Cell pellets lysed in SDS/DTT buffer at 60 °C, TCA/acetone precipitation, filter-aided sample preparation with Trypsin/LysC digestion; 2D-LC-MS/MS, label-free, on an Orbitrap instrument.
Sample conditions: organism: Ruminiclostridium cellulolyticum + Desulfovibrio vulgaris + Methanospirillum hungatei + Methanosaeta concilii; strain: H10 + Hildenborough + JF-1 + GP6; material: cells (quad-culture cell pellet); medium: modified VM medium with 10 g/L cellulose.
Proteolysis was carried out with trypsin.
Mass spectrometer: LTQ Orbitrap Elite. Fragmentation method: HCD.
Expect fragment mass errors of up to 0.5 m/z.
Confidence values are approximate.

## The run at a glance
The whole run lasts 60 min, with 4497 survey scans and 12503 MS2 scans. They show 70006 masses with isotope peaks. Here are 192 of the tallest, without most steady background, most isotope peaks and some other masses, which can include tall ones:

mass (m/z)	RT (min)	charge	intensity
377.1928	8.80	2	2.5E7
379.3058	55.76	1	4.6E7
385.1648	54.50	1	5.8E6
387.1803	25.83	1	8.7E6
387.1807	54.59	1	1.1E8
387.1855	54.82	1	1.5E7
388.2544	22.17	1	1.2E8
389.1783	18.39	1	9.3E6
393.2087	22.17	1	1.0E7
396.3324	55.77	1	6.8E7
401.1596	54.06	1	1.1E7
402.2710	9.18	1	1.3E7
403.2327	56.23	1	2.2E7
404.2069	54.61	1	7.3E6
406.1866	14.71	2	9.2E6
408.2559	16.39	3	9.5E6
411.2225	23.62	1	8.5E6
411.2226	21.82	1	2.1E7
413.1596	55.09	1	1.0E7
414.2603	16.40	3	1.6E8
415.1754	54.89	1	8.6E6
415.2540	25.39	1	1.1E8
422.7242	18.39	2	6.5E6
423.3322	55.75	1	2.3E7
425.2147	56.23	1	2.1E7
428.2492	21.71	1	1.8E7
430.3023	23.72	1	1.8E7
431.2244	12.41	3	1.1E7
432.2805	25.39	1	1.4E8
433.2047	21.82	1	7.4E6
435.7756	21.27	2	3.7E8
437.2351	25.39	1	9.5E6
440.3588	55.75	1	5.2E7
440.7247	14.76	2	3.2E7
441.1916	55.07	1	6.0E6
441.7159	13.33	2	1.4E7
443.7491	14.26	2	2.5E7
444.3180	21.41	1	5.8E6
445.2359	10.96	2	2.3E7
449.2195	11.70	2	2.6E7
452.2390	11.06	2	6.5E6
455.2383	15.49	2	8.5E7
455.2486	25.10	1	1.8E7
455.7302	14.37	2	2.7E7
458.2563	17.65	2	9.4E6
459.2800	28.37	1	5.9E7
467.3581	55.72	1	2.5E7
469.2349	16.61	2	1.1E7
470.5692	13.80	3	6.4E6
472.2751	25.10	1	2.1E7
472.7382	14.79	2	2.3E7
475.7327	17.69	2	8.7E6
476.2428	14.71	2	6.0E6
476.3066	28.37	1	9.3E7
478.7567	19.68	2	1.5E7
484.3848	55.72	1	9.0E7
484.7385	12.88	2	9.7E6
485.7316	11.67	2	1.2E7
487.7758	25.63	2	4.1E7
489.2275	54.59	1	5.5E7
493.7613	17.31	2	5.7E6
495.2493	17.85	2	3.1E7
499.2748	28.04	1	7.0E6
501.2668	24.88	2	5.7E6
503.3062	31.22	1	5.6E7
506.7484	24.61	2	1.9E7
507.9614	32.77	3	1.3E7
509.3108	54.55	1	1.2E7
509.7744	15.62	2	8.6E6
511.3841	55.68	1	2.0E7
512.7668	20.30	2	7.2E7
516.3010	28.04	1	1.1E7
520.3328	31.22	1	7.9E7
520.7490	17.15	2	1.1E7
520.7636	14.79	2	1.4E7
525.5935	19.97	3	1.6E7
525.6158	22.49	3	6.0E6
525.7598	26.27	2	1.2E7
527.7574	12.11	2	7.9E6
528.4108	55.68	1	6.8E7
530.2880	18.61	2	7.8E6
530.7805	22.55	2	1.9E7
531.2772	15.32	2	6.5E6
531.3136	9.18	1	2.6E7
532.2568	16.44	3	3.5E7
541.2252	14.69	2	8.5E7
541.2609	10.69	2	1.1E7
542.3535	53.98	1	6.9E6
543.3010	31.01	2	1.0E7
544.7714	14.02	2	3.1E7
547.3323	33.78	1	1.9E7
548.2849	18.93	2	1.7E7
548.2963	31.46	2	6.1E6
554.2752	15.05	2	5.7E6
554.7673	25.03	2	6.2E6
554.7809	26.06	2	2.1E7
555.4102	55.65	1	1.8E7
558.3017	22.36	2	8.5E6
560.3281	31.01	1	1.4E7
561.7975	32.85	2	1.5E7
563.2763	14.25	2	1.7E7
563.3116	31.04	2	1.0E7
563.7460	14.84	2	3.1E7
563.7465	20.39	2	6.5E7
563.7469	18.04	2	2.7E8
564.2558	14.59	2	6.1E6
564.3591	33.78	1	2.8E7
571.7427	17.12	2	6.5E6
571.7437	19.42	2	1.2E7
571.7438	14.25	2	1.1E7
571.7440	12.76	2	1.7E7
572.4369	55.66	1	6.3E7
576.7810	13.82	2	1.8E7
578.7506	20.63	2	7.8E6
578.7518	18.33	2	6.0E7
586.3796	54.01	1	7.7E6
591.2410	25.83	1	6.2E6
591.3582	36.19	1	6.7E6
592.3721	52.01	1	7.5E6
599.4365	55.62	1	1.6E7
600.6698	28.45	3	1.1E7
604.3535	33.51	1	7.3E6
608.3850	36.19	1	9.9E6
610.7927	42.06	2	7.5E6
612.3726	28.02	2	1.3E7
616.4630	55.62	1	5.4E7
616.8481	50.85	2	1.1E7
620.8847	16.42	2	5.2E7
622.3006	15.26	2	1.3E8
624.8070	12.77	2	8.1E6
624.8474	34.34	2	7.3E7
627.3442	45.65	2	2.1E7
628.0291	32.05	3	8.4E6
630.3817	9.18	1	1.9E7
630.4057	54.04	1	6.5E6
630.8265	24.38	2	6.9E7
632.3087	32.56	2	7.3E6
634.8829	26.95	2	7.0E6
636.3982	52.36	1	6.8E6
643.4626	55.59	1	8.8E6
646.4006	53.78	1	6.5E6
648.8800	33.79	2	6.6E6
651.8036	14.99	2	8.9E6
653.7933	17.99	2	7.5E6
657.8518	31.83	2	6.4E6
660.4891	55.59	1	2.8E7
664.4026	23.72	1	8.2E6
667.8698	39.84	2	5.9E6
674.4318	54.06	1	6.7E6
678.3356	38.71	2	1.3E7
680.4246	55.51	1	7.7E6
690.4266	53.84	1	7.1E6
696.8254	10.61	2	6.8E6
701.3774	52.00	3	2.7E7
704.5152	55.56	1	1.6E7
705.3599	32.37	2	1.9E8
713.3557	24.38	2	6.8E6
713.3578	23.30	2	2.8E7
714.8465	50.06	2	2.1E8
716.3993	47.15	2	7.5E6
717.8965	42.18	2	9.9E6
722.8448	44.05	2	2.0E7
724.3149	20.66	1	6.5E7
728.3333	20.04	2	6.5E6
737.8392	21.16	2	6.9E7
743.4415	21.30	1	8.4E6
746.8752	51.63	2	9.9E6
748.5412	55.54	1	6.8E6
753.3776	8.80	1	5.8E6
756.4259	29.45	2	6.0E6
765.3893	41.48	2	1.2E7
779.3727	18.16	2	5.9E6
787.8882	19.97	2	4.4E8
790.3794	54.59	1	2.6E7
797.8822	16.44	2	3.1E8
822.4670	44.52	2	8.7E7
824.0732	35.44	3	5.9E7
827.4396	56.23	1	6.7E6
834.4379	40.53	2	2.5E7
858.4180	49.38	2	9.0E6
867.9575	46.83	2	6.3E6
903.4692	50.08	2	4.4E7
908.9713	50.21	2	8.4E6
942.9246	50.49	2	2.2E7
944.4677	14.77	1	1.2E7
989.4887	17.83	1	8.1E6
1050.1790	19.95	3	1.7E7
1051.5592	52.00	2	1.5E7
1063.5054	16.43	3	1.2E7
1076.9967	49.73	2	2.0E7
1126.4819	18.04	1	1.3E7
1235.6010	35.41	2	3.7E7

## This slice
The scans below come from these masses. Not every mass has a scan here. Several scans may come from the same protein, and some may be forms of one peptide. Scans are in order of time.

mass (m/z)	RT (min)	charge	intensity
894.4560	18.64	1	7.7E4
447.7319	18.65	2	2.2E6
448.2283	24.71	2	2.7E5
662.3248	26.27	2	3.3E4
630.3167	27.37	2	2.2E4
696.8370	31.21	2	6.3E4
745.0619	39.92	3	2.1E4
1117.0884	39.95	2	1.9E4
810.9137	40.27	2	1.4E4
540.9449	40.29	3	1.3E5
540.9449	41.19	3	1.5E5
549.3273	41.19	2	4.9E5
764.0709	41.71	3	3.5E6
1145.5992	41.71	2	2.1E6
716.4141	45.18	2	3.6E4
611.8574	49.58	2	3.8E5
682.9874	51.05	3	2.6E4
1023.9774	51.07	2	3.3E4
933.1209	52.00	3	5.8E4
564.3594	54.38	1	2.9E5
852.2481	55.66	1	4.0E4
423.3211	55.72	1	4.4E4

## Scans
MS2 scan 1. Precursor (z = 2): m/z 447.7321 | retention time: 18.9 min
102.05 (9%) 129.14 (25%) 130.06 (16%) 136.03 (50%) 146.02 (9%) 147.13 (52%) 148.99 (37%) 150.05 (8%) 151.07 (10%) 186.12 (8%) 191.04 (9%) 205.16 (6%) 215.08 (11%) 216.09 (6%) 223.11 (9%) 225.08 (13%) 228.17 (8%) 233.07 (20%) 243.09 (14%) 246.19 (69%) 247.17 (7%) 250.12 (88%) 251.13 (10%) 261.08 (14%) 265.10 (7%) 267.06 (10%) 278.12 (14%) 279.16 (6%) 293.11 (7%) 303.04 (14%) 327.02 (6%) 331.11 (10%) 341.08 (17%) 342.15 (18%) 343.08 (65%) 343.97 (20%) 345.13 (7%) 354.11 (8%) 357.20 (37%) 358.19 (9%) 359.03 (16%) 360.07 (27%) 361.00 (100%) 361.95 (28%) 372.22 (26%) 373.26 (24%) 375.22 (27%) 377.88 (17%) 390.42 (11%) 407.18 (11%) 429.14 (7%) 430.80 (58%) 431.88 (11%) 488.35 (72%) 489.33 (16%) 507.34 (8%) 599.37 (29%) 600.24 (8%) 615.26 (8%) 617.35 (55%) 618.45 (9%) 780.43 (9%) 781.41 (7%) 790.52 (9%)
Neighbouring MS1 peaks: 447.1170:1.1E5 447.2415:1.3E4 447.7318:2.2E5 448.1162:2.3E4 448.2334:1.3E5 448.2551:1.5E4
Annotated peaks: y1 (147.13); y2 (246.19); y3 (375.22); y4 (488.35); y5 (617.35); y6 (780.43); b2 (278.12); b3 (407.18); y1-H2O (129.14); y2-H2O (228.17); y3-H2O (357.20); y5-H2O (599.37); b2-NH3 (261.08); a2 (250.12); immonium Y (136.03); y4 isotope (489.33); y5-H2O isotope (600.24); y5 isotope (618.45)
What it could be:
1. NYEIEVK, probability 0.99
From: Transcription activator effector binding (Ccel_3263, B8I0Z6)

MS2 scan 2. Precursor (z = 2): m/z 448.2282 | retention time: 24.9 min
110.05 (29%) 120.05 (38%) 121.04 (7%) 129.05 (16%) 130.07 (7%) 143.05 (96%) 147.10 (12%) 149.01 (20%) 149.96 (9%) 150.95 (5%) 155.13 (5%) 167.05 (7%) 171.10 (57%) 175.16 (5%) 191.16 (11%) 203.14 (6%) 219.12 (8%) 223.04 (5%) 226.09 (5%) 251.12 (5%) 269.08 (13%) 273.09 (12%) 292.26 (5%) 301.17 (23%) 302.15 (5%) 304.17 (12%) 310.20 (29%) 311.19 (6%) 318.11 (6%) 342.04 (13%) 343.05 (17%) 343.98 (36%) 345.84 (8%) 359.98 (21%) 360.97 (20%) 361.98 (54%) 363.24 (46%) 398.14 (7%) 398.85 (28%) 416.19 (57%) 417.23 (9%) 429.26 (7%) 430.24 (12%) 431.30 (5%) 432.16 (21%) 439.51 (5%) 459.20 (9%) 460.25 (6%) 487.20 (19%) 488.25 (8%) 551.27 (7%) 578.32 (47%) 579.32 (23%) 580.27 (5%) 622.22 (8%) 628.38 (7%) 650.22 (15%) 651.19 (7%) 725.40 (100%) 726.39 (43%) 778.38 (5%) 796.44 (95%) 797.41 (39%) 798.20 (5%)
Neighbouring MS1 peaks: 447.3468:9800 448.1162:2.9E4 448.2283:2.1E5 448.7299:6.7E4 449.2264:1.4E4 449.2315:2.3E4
Annotated peaks: y1 (147.10); y2 (310.20); y4 (578.32); y5 (725.40); y5^2 (363.24); y6 (796.44); y6^2 (398.85); b2 (171.10); b3 (318.11); y1-H2O (129.05); y2-H2O (292.26); y3-H2O (429.26); y3-NH3 (430.24); y6-H2O (778.38); a2 (143.05); immonium H (110.05); immonium F (120.05); y4 isotope (579.32); y5 isotope (726.39); y6 isotope (797.41)
What it could be:
1. VAFMHYK, probability 0.99
From: Transcription activator effector binding (Ccel_3263, B8I0Z6)

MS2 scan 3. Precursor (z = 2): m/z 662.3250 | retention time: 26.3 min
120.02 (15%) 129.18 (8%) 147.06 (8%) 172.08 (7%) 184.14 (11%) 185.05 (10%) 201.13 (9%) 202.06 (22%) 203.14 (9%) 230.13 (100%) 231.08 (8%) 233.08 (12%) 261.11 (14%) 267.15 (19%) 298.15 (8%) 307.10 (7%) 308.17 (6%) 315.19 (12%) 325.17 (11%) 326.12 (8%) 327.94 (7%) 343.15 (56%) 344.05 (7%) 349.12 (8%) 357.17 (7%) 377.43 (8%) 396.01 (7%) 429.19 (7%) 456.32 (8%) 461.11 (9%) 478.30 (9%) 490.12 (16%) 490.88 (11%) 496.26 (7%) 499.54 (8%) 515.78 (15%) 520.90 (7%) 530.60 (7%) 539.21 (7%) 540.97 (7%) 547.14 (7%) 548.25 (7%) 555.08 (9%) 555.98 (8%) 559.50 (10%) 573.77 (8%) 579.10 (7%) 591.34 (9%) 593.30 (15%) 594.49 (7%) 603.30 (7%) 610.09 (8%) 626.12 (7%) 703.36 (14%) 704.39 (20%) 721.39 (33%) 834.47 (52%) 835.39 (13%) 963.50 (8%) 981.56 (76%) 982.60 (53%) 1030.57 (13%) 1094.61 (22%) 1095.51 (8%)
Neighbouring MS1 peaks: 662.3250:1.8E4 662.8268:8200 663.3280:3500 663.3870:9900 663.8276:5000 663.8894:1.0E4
Annotated peaks: y1 (147.06); y3 (349.12); y4 (478.30); y5 (593.30); y6 (721.39); y7 (834.47); y8 (981.56); y9 (1094.61); b2 (230.13); b3 (343.15); b4 (490.12); b5 (603.30); y1-H2O (129.18); y6-H2O (703.36); y6-NH3 (704.39); y8-H2O (963.50); b3-H2O (325.17); a2 (202.06); a3 (315.19); immonium F (120.02); y5 isotope (594.49); y7 isotope (835.39); y8 isotope (982.60); y9 isotope (1095.51)
What it could be:
1. NDIFIQDETTK, probability 0.99
From: Beta-lactamase domain-containing protein (Ccel_2712, B8I7F2)

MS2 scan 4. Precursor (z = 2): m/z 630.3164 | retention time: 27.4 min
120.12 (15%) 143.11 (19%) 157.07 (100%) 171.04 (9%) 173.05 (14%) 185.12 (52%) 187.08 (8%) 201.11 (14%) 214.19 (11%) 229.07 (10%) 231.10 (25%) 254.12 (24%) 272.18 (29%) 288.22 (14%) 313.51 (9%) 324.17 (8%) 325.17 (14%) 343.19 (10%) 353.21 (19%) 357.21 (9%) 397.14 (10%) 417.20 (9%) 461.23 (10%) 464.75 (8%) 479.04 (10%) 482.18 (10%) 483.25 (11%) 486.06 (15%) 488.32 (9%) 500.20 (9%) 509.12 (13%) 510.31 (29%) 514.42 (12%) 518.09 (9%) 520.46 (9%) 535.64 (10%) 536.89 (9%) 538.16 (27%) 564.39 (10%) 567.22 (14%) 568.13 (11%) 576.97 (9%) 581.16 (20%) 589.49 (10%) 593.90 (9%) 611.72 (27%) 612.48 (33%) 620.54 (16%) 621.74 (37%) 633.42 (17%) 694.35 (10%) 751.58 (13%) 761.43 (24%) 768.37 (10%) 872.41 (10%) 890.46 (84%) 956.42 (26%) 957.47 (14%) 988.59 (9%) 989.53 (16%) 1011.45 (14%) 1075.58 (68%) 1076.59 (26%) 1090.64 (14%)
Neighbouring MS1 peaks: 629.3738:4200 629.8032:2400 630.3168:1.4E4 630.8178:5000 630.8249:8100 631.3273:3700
Annotated peaks: y1 (120.12); y4 (509.12); y9 (988.59); y10 (1075.58); b2 (185.12); b3 (272.18); b4 (343.19); b7 (694.35); b10 (1011.45); y2-H2O (231.10); b3-H2O (254.12); b4-H2O (325.17); a2 (157.07); parent-H2O^2 (621.74); y10 isotope (1076.59)
What it could be:
1. AISATHIGPYET, probability 0.99
From: Transcription activator effector binding (Ccel_3263, B8I0Z6)

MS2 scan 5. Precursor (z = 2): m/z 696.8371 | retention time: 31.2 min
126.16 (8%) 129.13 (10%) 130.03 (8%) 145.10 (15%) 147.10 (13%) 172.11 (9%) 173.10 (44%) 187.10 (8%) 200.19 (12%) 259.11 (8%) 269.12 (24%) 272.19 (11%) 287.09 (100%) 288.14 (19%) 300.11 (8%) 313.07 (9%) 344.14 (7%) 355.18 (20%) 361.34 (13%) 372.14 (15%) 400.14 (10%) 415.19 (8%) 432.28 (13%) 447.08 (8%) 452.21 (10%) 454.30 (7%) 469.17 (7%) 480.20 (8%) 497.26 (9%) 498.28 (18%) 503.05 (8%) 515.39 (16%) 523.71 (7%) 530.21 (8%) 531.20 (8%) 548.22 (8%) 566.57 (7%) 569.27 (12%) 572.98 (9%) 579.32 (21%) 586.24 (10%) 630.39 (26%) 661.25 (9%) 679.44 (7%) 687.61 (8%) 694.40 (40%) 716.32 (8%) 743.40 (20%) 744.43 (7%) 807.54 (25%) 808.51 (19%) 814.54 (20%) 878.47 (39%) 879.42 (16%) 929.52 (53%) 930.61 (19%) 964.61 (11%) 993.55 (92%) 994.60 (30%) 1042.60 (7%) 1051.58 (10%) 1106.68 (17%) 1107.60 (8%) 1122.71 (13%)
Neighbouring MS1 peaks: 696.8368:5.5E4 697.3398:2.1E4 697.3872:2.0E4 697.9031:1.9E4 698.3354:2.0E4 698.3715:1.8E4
Annotated peaks: y1 (147.10); y3 (361.34); y4 (432.28); y5 (579.32); y6 (694.40); y7 (807.54); y8 (878.47); y9 (993.55); y10 (1106.68); b2 (173.10); b3 (287.09); b4 (400.14); b5 (515.39); b6 (586.24); b8 (814.54); y1-H2O (129.13); y3-NH3 (344.14); y4-NH3 (415.19); b3-H2O (269.12); b5-NH3 (498.28); b6-NH3 (569.27); a2 (145.10); a3 (259.11); a4 (372.14); b5-H2O or y9^2 (497.26); y8 isotope (879.42); y9 isotope (994.60); y10 isotope (1107.60)
What it could be:
1. DGNIDAIDM(+15.99)ATLK, probability 0.99
From: Endoglucanase G (celCCG, P37700)

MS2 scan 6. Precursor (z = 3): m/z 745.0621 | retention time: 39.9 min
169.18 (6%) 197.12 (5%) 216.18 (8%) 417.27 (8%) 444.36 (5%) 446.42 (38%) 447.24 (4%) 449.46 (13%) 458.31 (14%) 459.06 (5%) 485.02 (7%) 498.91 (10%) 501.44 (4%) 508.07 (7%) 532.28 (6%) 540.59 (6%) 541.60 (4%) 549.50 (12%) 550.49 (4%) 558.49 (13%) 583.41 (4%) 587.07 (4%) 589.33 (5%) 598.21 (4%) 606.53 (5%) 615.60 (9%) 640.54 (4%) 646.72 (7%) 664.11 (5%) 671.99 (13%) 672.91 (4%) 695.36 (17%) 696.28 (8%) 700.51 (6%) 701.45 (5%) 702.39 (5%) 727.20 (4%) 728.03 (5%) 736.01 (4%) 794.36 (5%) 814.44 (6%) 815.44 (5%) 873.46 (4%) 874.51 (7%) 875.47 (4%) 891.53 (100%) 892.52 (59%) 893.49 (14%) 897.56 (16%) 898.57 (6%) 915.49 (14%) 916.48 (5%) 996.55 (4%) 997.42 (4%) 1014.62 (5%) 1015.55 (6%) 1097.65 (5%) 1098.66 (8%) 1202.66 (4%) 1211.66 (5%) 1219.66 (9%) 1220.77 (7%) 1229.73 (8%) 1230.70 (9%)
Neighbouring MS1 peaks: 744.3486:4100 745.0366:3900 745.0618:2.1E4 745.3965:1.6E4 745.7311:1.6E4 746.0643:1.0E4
Annotated peaks: y4 (417.27); y5 (532.28); y6 (695.36); y7 (794.36); y8 (891.53); y8^2 (446.42); y11 (1219.66); b7 (700.51); b8 (814.44); b9 (915.49); b9^2 (458.31); b10 (1014.62); b11^2 (558.49); b12 (1229.73); b12^2 (615.60); b13^2 (671.99); y8-H2O (873.46); y8-NH3 (874.51); y11-NH3 (1202.66); b6-H2O (583.41); b9-H2O (897.56); b10-H2O (996.55); b10-H2O^2 (498.91); b11-H2O (1097.65); b11-H2O^2 (549.50); b12-H2O (1211.66); y6 isotope (696.28); y8-NH3 isotope (875.47); y8 isotope (892.52); b9 isotope (916.48); y11 isotope (1220.77)
What it could be:
1. LPTTSTVNTVTNIPVYDNGVK, probability 0.99
From: Endoglucanase G (celCCG, P37700)

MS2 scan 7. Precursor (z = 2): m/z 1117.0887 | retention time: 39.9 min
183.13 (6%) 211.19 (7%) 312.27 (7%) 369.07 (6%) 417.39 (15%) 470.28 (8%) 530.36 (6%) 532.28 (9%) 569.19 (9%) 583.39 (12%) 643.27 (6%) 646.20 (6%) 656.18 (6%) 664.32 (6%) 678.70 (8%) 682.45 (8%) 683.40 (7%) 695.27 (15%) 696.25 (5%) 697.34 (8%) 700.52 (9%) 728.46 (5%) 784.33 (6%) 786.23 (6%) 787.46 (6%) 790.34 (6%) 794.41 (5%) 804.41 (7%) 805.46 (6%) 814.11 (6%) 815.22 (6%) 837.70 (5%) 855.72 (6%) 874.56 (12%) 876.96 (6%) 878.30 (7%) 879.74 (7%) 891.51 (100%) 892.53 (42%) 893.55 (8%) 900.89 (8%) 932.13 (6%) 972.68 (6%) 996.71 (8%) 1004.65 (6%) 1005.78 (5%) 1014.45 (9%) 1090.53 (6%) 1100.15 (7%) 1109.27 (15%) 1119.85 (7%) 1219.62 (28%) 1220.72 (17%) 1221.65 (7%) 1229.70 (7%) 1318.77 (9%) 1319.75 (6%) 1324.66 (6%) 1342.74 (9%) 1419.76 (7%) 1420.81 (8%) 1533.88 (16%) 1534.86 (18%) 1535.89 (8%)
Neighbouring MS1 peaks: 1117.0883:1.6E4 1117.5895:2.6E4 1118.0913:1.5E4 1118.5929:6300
Same neutral mass as scan 6, at another charge and at about the same time. Recurring here: that scan's b10, b12, y4, y5, y6, y7, y8 and y11.
Annotated peaks: y4 (417.39); y5 (532.28); y6 (695.27); y7 (794.41); y8 (891.51); y9 (1004.65); y11 (1219.62); y12 (1318.77); y13 (1419.76); y14 (1533.88); b2 (211.19); b3 (312.27); b7 (700.52); b10 (1014.45); b12 (1229.70); b13 (1342.74); y8-NH3 (874.56); b6-H2O (583.39); b7-H2O (682.45); b10-H2O (996.71); b13-H2O (1324.66); a2 (183.13); y6 isotope (696.25); y8 isotope (892.53); y11 isotope (1220.72); y12 isotope (1319.75); y13 isotope (1420.81); y14 isotope (1534.86)
What it could be:
1. LPTTSTVNTVTNIPVYDNGVK, probability 0.99
From: Endoglucanase G (celCCG, P37700)

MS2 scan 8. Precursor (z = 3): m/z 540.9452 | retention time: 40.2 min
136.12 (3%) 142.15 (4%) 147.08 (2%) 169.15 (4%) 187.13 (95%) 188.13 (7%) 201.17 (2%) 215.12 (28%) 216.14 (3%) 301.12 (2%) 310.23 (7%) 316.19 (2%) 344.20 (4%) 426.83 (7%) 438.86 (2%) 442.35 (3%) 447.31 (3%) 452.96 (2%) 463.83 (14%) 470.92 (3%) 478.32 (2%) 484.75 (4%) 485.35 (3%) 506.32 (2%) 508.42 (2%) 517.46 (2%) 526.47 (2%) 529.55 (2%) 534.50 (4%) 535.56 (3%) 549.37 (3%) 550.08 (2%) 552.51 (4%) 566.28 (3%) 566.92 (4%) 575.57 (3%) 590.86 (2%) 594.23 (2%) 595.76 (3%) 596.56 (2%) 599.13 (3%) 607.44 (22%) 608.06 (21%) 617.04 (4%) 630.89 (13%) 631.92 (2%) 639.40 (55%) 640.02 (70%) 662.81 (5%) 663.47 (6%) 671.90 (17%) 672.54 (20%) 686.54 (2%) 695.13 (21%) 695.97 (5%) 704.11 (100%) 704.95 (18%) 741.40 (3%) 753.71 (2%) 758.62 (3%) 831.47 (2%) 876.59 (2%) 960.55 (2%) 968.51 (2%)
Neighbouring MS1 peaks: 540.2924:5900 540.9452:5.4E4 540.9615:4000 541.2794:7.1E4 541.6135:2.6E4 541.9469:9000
Annotated peaks: y1 (147.08); y2 (310.23); y3 (447.31); y4 (594.23); y5 (741.40); y8^2 (534.50); y10^2 (639.40); y11^2 (704.11); b2 (215.12); b3 (344.20); y11-H2O^2 (695.13); y11-H2O^3 (463.83); a2 (187.13); immonium Y (136.12)
What it could be:
1. DVEPIRVAFM(+15.99)HYK, probability 0.98
From: Transcription activator effector binding (Ccel_3263, B8I0Z6)

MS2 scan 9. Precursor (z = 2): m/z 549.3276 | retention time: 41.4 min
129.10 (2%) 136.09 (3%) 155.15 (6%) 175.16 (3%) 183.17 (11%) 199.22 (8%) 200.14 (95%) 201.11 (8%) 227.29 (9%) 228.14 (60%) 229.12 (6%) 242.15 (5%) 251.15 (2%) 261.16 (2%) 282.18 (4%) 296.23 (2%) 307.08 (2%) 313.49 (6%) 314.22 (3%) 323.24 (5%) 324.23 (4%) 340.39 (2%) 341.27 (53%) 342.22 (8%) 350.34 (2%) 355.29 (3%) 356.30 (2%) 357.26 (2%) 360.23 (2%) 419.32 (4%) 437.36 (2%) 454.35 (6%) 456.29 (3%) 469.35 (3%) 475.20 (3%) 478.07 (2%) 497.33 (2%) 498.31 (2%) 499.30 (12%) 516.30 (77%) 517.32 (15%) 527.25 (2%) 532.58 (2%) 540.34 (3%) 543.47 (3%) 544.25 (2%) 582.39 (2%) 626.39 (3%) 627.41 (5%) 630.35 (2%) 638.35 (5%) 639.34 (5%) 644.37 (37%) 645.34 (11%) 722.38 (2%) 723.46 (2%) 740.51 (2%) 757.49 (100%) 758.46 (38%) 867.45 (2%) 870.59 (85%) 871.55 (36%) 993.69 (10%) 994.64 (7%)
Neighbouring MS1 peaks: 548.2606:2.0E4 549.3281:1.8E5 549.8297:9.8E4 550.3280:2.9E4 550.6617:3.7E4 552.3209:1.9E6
Annotated peaks: y1 (175.16); y3 (419.32); y4 (516.30); y5 (644.37); y6 (757.49); y7 (870.59); b2 (228.14); b3 (341.27); b4 (454.35); b5 (582.39); y4-NH3 (499.30); y5-H2O (626.39); y5-NH3 (627.41); b3-H2O (323.24); b4-NH3 (437.36); a2 (200.14); parent-H2O^2 (540.34); y4 isotope (517.32); y5 isotope (645.34); y6 isotope (758.46); y7 isotope (871.55)
What it could be:
1. NLILQPPFR, probability 0.99
From: Transcription activator effector binding (Ccel_3263, B8I0Z6)

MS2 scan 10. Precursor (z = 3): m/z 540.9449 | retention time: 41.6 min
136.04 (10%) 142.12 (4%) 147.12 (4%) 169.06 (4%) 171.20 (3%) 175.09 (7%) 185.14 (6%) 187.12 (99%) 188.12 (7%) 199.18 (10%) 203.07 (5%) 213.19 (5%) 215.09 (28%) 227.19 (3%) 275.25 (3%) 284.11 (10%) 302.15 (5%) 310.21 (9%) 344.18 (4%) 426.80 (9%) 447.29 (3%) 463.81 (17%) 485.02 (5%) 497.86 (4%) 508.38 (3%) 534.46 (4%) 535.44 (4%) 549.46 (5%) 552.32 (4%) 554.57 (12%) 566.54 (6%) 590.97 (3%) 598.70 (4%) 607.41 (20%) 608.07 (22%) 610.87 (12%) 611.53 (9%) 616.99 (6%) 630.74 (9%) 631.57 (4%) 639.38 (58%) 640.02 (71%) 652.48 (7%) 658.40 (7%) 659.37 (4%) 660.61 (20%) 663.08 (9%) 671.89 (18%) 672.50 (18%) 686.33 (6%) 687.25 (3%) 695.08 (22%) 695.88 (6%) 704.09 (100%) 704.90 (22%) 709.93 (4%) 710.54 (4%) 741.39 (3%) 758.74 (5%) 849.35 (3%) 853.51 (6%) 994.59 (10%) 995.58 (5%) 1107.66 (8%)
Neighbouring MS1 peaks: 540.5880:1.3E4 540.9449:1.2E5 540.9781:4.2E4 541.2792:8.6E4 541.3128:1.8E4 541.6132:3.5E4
The same precursor as scan 8. Shared peaks include scan 8's b3, y1, y2, y3, y5, y8^2, y10^2 and y11^2.
Annotated peaks: y1 (147.12); y2 (310.21); y3 (447.29); y5 (741.39); y8^2 (534.46); y9^2 (590.97); y10^2 (639.38); y10^3 (426.80); y11^2 (704.09); b2 (215.09); b3 (344.18); b6 (710.54); y11-H2O^2 (695.08); y11-H2O^3 (463.81); a2 (187.12); immonium Y (136.04)
What it could be:
1. DVEPIRVAFM(+15.99)HYK, probability 0.99
From: Transcription activator effector binding (Ccel_3263, B8I0Z6)

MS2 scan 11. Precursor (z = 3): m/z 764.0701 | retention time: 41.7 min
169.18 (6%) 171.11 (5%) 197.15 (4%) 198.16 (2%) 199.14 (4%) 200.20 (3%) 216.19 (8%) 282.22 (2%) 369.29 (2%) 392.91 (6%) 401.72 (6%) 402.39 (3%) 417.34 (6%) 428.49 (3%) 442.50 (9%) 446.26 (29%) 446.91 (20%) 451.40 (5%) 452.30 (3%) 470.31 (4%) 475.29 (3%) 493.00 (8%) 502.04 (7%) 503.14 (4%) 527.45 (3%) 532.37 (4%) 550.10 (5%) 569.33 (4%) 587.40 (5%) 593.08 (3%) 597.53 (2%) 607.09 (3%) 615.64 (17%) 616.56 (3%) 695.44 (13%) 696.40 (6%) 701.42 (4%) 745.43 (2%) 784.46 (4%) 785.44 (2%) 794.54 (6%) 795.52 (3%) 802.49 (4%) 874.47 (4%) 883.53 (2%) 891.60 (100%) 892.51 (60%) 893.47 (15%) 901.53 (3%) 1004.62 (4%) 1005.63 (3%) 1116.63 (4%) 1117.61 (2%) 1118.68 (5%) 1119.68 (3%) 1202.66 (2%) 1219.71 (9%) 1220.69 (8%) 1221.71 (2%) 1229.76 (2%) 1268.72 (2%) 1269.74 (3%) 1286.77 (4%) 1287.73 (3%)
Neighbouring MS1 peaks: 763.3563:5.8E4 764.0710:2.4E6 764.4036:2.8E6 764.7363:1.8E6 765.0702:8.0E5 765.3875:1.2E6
Against scan 6, this peptide measures about 57.02 Da heavier. Recurring here: that scan's y4, y5, y6, y7, y8, y8^2 and y11. Shifted by that mass: scan 6's b12 to 1286.77 (b13 here).
Annotated peaks: y4 (417.34); y5 (532.37); y6 (695.44); y7 (794.54); y8 (891.60); y8^2 (446.26); y9 (1004.62); y10 (1118.68); y11 (1219.71); b2 (171.11); b4 (369.29); b5 (470.31); b13 (1286.77); y11-NH3 (1202.66); b13-H2O (1268.72); b13-NH3 (1269.74); y6 isotope (696.40); y7 isotope (795.52); y8 isotope (892.51); y9 isotope (1005.63); y10 isotope (1119.68); y11 isotope (1220.69); b13 isotope (1287.73)
What it could be:
1. GLPTTSTVNTVTNIPVYDNGVK, probability 0.99
From: Endoglucanase G (celCCG, P37700)

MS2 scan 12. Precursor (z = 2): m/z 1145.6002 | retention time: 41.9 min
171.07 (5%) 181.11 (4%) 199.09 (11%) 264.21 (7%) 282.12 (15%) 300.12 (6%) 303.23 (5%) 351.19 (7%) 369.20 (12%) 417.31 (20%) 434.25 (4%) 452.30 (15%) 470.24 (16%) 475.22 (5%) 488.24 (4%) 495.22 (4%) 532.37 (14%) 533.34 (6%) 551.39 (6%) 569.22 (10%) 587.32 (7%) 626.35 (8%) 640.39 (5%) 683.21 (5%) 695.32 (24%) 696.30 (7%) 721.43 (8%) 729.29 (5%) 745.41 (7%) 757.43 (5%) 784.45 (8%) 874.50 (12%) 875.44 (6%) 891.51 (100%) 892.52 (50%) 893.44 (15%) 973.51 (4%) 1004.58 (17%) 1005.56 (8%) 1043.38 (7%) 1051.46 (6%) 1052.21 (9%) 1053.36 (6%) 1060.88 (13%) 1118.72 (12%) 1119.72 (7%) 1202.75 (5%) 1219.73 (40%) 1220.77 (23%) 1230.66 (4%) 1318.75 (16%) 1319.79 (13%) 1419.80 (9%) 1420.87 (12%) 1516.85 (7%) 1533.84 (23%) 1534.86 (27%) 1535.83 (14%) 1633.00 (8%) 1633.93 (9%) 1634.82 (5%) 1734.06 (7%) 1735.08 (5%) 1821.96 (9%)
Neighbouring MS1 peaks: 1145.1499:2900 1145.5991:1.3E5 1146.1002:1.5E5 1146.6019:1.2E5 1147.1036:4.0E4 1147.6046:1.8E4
Same neutral mass as scan 11, at another charge and at about the same time. The peaks in common include scan 11's b5, y4, y5, y6, y8, y9, y10 and y11.
Annotated peaks: y3 (303.23); y4 (417.31); y5 (532.37); y6 (695.32); y8 (891.51); y9 (1004.58); y10 (1118.72); y11 (1219.73); y12 (1318.75); y13 (1419.80); y14 (1533.84); y15 (1633.00); y16 (1734.06); y20^2 (1060.88); b2 (171.07); b4 (369.20); b5 (470.24); b8 (757.43); y8-NH3 (874.50); y11-NH3 (1202.75); y14-NH3 (1516.85); b4-H2O (351.19); b5-H2O (452.30); b7-H2O (640.39); y5 isotope (533.34); y6 isotope (696.30); y8-NH3 isotope (875.44); y8 isotope (892.52); y9 isotope (1005.56); y10 isotope (1119.72); y11 isotope (1220.77); y12 isotope (1319.79); y14 isotope (1534.86); y15 isotope (1633.93); y16 isotope (1735.08)
What it could be:
1. GLPTTSTVNTVTNIPVYDNGVK, probability 0.99
From: Endoglucanase G (celCCG, P37700)

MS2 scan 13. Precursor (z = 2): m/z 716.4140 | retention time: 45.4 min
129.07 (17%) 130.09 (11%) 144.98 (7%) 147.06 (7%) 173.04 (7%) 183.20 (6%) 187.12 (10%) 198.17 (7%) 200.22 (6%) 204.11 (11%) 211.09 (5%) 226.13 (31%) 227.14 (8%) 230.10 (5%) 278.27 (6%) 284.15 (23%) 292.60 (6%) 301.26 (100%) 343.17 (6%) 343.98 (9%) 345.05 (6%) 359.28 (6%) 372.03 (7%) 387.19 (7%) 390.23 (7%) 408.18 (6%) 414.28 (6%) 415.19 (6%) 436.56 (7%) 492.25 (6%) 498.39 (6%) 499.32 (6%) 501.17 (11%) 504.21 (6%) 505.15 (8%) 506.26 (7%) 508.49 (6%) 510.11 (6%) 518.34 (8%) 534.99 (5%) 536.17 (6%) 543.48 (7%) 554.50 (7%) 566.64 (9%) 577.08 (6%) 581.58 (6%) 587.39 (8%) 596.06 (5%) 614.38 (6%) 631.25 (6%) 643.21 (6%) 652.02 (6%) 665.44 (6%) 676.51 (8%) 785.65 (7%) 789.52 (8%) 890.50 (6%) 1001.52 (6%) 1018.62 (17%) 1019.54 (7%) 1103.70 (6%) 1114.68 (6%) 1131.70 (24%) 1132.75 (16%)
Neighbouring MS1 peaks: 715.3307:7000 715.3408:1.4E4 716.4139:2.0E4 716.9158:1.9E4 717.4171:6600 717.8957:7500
Annotated peaks: y2 (204.11); y3 (301.26); y4 (414.28); b4 (518.34); b6 (676.51); b7 (789.52); b8 (890.50); b9 (1018.62); b10 (1131.70); b10^2 (566.64); y2-NH3 (187.12); y3-NH3 (284.15); b3-H2O (387.19); b9-NH3 (1001.52); b10-NH3 (1114.68); a10 (1103.70); b9 isotope (1019.54); b10 isotope (1132.75)
What it could be:
1. KYLLGTITQLPQG, probability 0.99
From: Endoglucanase G (celCCG, P37700)

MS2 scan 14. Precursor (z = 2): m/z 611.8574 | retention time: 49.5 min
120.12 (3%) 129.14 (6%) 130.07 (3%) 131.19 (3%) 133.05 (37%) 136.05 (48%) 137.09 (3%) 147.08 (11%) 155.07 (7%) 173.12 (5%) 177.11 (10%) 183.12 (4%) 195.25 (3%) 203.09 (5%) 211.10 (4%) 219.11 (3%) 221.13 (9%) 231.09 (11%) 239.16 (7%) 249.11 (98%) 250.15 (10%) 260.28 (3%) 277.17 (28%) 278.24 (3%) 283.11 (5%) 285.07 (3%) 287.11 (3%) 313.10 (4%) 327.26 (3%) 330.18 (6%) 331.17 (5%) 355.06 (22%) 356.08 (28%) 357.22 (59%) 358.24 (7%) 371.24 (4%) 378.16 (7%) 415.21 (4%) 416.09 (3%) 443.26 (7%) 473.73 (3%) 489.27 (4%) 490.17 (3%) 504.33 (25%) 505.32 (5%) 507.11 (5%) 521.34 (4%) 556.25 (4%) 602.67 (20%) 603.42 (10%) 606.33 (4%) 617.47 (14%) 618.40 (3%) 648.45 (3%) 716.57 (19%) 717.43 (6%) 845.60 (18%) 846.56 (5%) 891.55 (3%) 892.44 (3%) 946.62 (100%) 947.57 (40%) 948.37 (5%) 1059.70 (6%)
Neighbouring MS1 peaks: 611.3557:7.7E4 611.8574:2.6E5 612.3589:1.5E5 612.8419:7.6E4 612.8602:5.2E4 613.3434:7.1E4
Annotated peaks: y1 (147.08); y2 (260.28); y3 (357.22); y4 (504.33); y5 (617.47); y6 (716.57); y7 (845.60); y8 (946.62); y9 (1059.70); b2 (277.17); b3 (378.16); b5 (606.33); y1-H2O (129.14); b4-H2O (489.27); a2 (249.11); parent-H2O^2 (602.67); immonium F (120.12); y3 isotope (358.24); y4 isotope (505.32); y5 isotope (618.40); y6 isotope (717.43); y7 isotope (846.56); y8 isotope (947.57)
What it could be:
1. YITEVLFPIK, probability 0.99
From: Transcription activator effector binding (Ccel_3263, B8I0Z6)

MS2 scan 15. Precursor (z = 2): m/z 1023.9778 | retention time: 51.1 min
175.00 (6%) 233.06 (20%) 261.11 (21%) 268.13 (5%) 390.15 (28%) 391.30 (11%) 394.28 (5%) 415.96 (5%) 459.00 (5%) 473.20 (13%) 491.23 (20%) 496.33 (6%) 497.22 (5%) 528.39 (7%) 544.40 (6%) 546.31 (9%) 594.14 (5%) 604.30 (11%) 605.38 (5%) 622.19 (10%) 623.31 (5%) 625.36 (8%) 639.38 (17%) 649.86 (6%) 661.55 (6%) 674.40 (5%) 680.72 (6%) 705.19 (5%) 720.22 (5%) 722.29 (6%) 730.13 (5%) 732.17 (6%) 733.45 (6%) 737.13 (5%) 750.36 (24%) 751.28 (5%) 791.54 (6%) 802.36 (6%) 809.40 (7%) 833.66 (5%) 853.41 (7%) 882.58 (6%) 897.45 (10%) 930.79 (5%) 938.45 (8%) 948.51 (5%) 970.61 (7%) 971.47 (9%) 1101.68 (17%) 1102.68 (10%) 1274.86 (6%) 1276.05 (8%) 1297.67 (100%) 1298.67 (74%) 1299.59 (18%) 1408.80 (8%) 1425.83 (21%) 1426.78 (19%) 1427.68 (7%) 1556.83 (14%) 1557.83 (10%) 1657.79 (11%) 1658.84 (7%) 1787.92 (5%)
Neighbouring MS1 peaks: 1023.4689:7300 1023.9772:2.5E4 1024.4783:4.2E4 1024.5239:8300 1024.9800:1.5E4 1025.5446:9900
Annotated peaks: y1 (175.00); y4 (496.33); y5 (625.36); y7 (809.40); y8 (938.45); y9 (1101.68); y11 (1297.67); y12 (1425.83); y13 (1556.83); y14 (1657.79); b2 (261.11); b3 (390.15); b4 (491.23); b5 (622.19); b6 (750.36); y7-H2O (791.54); y12-NH3 (1408.80); b4-H2O (473.20); b5-H2O (604.30); b6-NH3 (733.45); a2 (233.06); a6 (722.29); b5-H2O isotope (605.38); b5 isotope (623.31); b6 isotope (751.28); y9 isotope (1102.68); y11 isotope (1298.67); y12 isotope (1426.78); y13 isotope (1557.83); y14 isotope (1658.84)
What it could be:
1. PYETMQPVYEAIESYAR, probability 0.99
From: Transcription activator effector binding (Ccel_3263, B8I0Z6)

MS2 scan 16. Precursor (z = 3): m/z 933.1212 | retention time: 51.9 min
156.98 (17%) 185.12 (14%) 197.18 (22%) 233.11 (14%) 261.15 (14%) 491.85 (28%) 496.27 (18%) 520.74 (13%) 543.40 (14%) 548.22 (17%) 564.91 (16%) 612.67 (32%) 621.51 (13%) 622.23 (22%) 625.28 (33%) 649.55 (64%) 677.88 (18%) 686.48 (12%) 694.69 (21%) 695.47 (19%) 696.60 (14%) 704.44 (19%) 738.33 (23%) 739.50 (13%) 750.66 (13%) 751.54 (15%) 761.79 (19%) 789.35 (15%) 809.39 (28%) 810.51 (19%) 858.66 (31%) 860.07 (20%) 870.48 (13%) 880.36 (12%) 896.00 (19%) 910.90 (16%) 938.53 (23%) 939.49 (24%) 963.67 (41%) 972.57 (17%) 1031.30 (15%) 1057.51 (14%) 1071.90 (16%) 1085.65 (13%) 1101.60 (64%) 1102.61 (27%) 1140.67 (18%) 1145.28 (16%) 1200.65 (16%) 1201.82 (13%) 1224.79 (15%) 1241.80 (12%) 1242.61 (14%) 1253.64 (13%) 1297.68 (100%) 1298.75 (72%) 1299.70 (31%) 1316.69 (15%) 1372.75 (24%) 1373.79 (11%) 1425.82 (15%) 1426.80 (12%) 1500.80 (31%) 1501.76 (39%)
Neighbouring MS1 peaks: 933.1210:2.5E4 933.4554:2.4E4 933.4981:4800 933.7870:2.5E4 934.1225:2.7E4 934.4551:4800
Compared with scan 15, this peptide measures about 750.40 Da heavier. The peaks in common include scan 15's y4, y5, y7, y8, y9, y11 and y12. Moved by the same mass: scan 15's b3 to 1140.67 (b11 here), b4 to 1241.80 (b12 here), b5 to 1372.75 (b13 here), b6 to 1500.80 (b14 here).
Annotated peaks: y4 (496.27); y5 (625.28); y6 (738.33); y7 (809.39); y8 (938.53); y9 (1101.60); y10 (1200.65); y11 (1297.68); y11^2 (649.55); y12 (1425.82); b2 (185.12); b8 (751.54); b11 (1140.67); b12 (1241.80); b12^2 (621.51); b13 (1372.75); b14 (1500.80); y12-H2O^2 (704.44); b12-H2O^2 (612.67); b13-H2O^2 (677.88); y6 isotope (739.50); y7 isotope (810.51); y9 isotope (1102.61); y10 isotope (1201.82); y11 isotope (1298.75); b13 isotope (1373.79); y12 isotope (1426.80)
What it could be:
1. AISATHIGPYETMQPVYEAIESYAR, probability 0.99
From: Transcription activator effector binding (Ccel_3263, B8I0Z6)

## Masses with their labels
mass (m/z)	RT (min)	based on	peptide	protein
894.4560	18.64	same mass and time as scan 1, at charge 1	NYEIEVK	Transcription activator effector binding (B8I0Z6)
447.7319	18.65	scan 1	NYEIEVK	Transcription activator effector binding (B8I0Z6)
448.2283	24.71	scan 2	VAFMHYK	Transcription activator effector binding (B8I0Z6)
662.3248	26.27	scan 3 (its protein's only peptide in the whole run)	NDIFIQDETTK	Beta-lactamase domain-containing protein (B8I7F2) (rests on one peptide)
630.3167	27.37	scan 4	AISATHIGPYET	Transcription activator effector binding (B8I0Z6)
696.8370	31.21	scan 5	DGNIDAIDM(+15.99)ATLK	celCCG
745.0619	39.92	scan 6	LPTTSTVNTVTNIPVYDNGVK	celCCG
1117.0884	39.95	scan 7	LPTTSTVNTVTNIPVYDNGVK	celCCG
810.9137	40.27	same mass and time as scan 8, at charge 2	DVEPIRVAFM(+15.99)HYK	Transcription activator effector binding (B8I0Z6)
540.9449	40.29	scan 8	DVEPIRVAFM(+15.99)HYK	Transcription activator effector binding (B8I0Z6)
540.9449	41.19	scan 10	DVEPIRVAFM(+15.99)HYK	Transcription activator effector binding (B8I0Z6)
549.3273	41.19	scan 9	NLILQPPFR	Transcription activator effector binding (B8I0Z6)
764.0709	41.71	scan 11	GLPTTSTVNTVTNIPVYDNGVK	celCCG
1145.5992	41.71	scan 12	GLPTTSTVNTVTNIPVYDNGVK	celCCG
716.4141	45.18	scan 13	KYLLGTITQLPQG	celCCG
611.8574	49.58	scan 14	YITEVLFPIK	Transcription activator effector binding (B8I0Z6)
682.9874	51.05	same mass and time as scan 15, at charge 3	PYETMQPVYEAIESYAR	Transcription activator effector binding (B8I0Z6)
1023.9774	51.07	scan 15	PYETMQPVYEAIESYAR	Transcription activator effector binding (B8I0Z6)
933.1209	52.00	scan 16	AISATHIGPYETMQPVYEAIESYAR	Transcription activator effector binding (B8I0Z6)
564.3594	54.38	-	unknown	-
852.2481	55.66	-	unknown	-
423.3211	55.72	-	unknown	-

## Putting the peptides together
- Scans 1, 2, 4, 8, 9, 10, 14, 15 and 16: 8 peptides of Transcription activator effector binding (Ccel_3263, B8I0Z6). These scans cover residues 2-21, 87-111, 114-122 and 140-149 of its 151 residues.
- Scans 5, 6, 7, 11, 12 and 13: 4 peptides of Endoglucanase G (celCCG, P37700). These scans cover residues 622-643 and 700-725 of its 725 residues.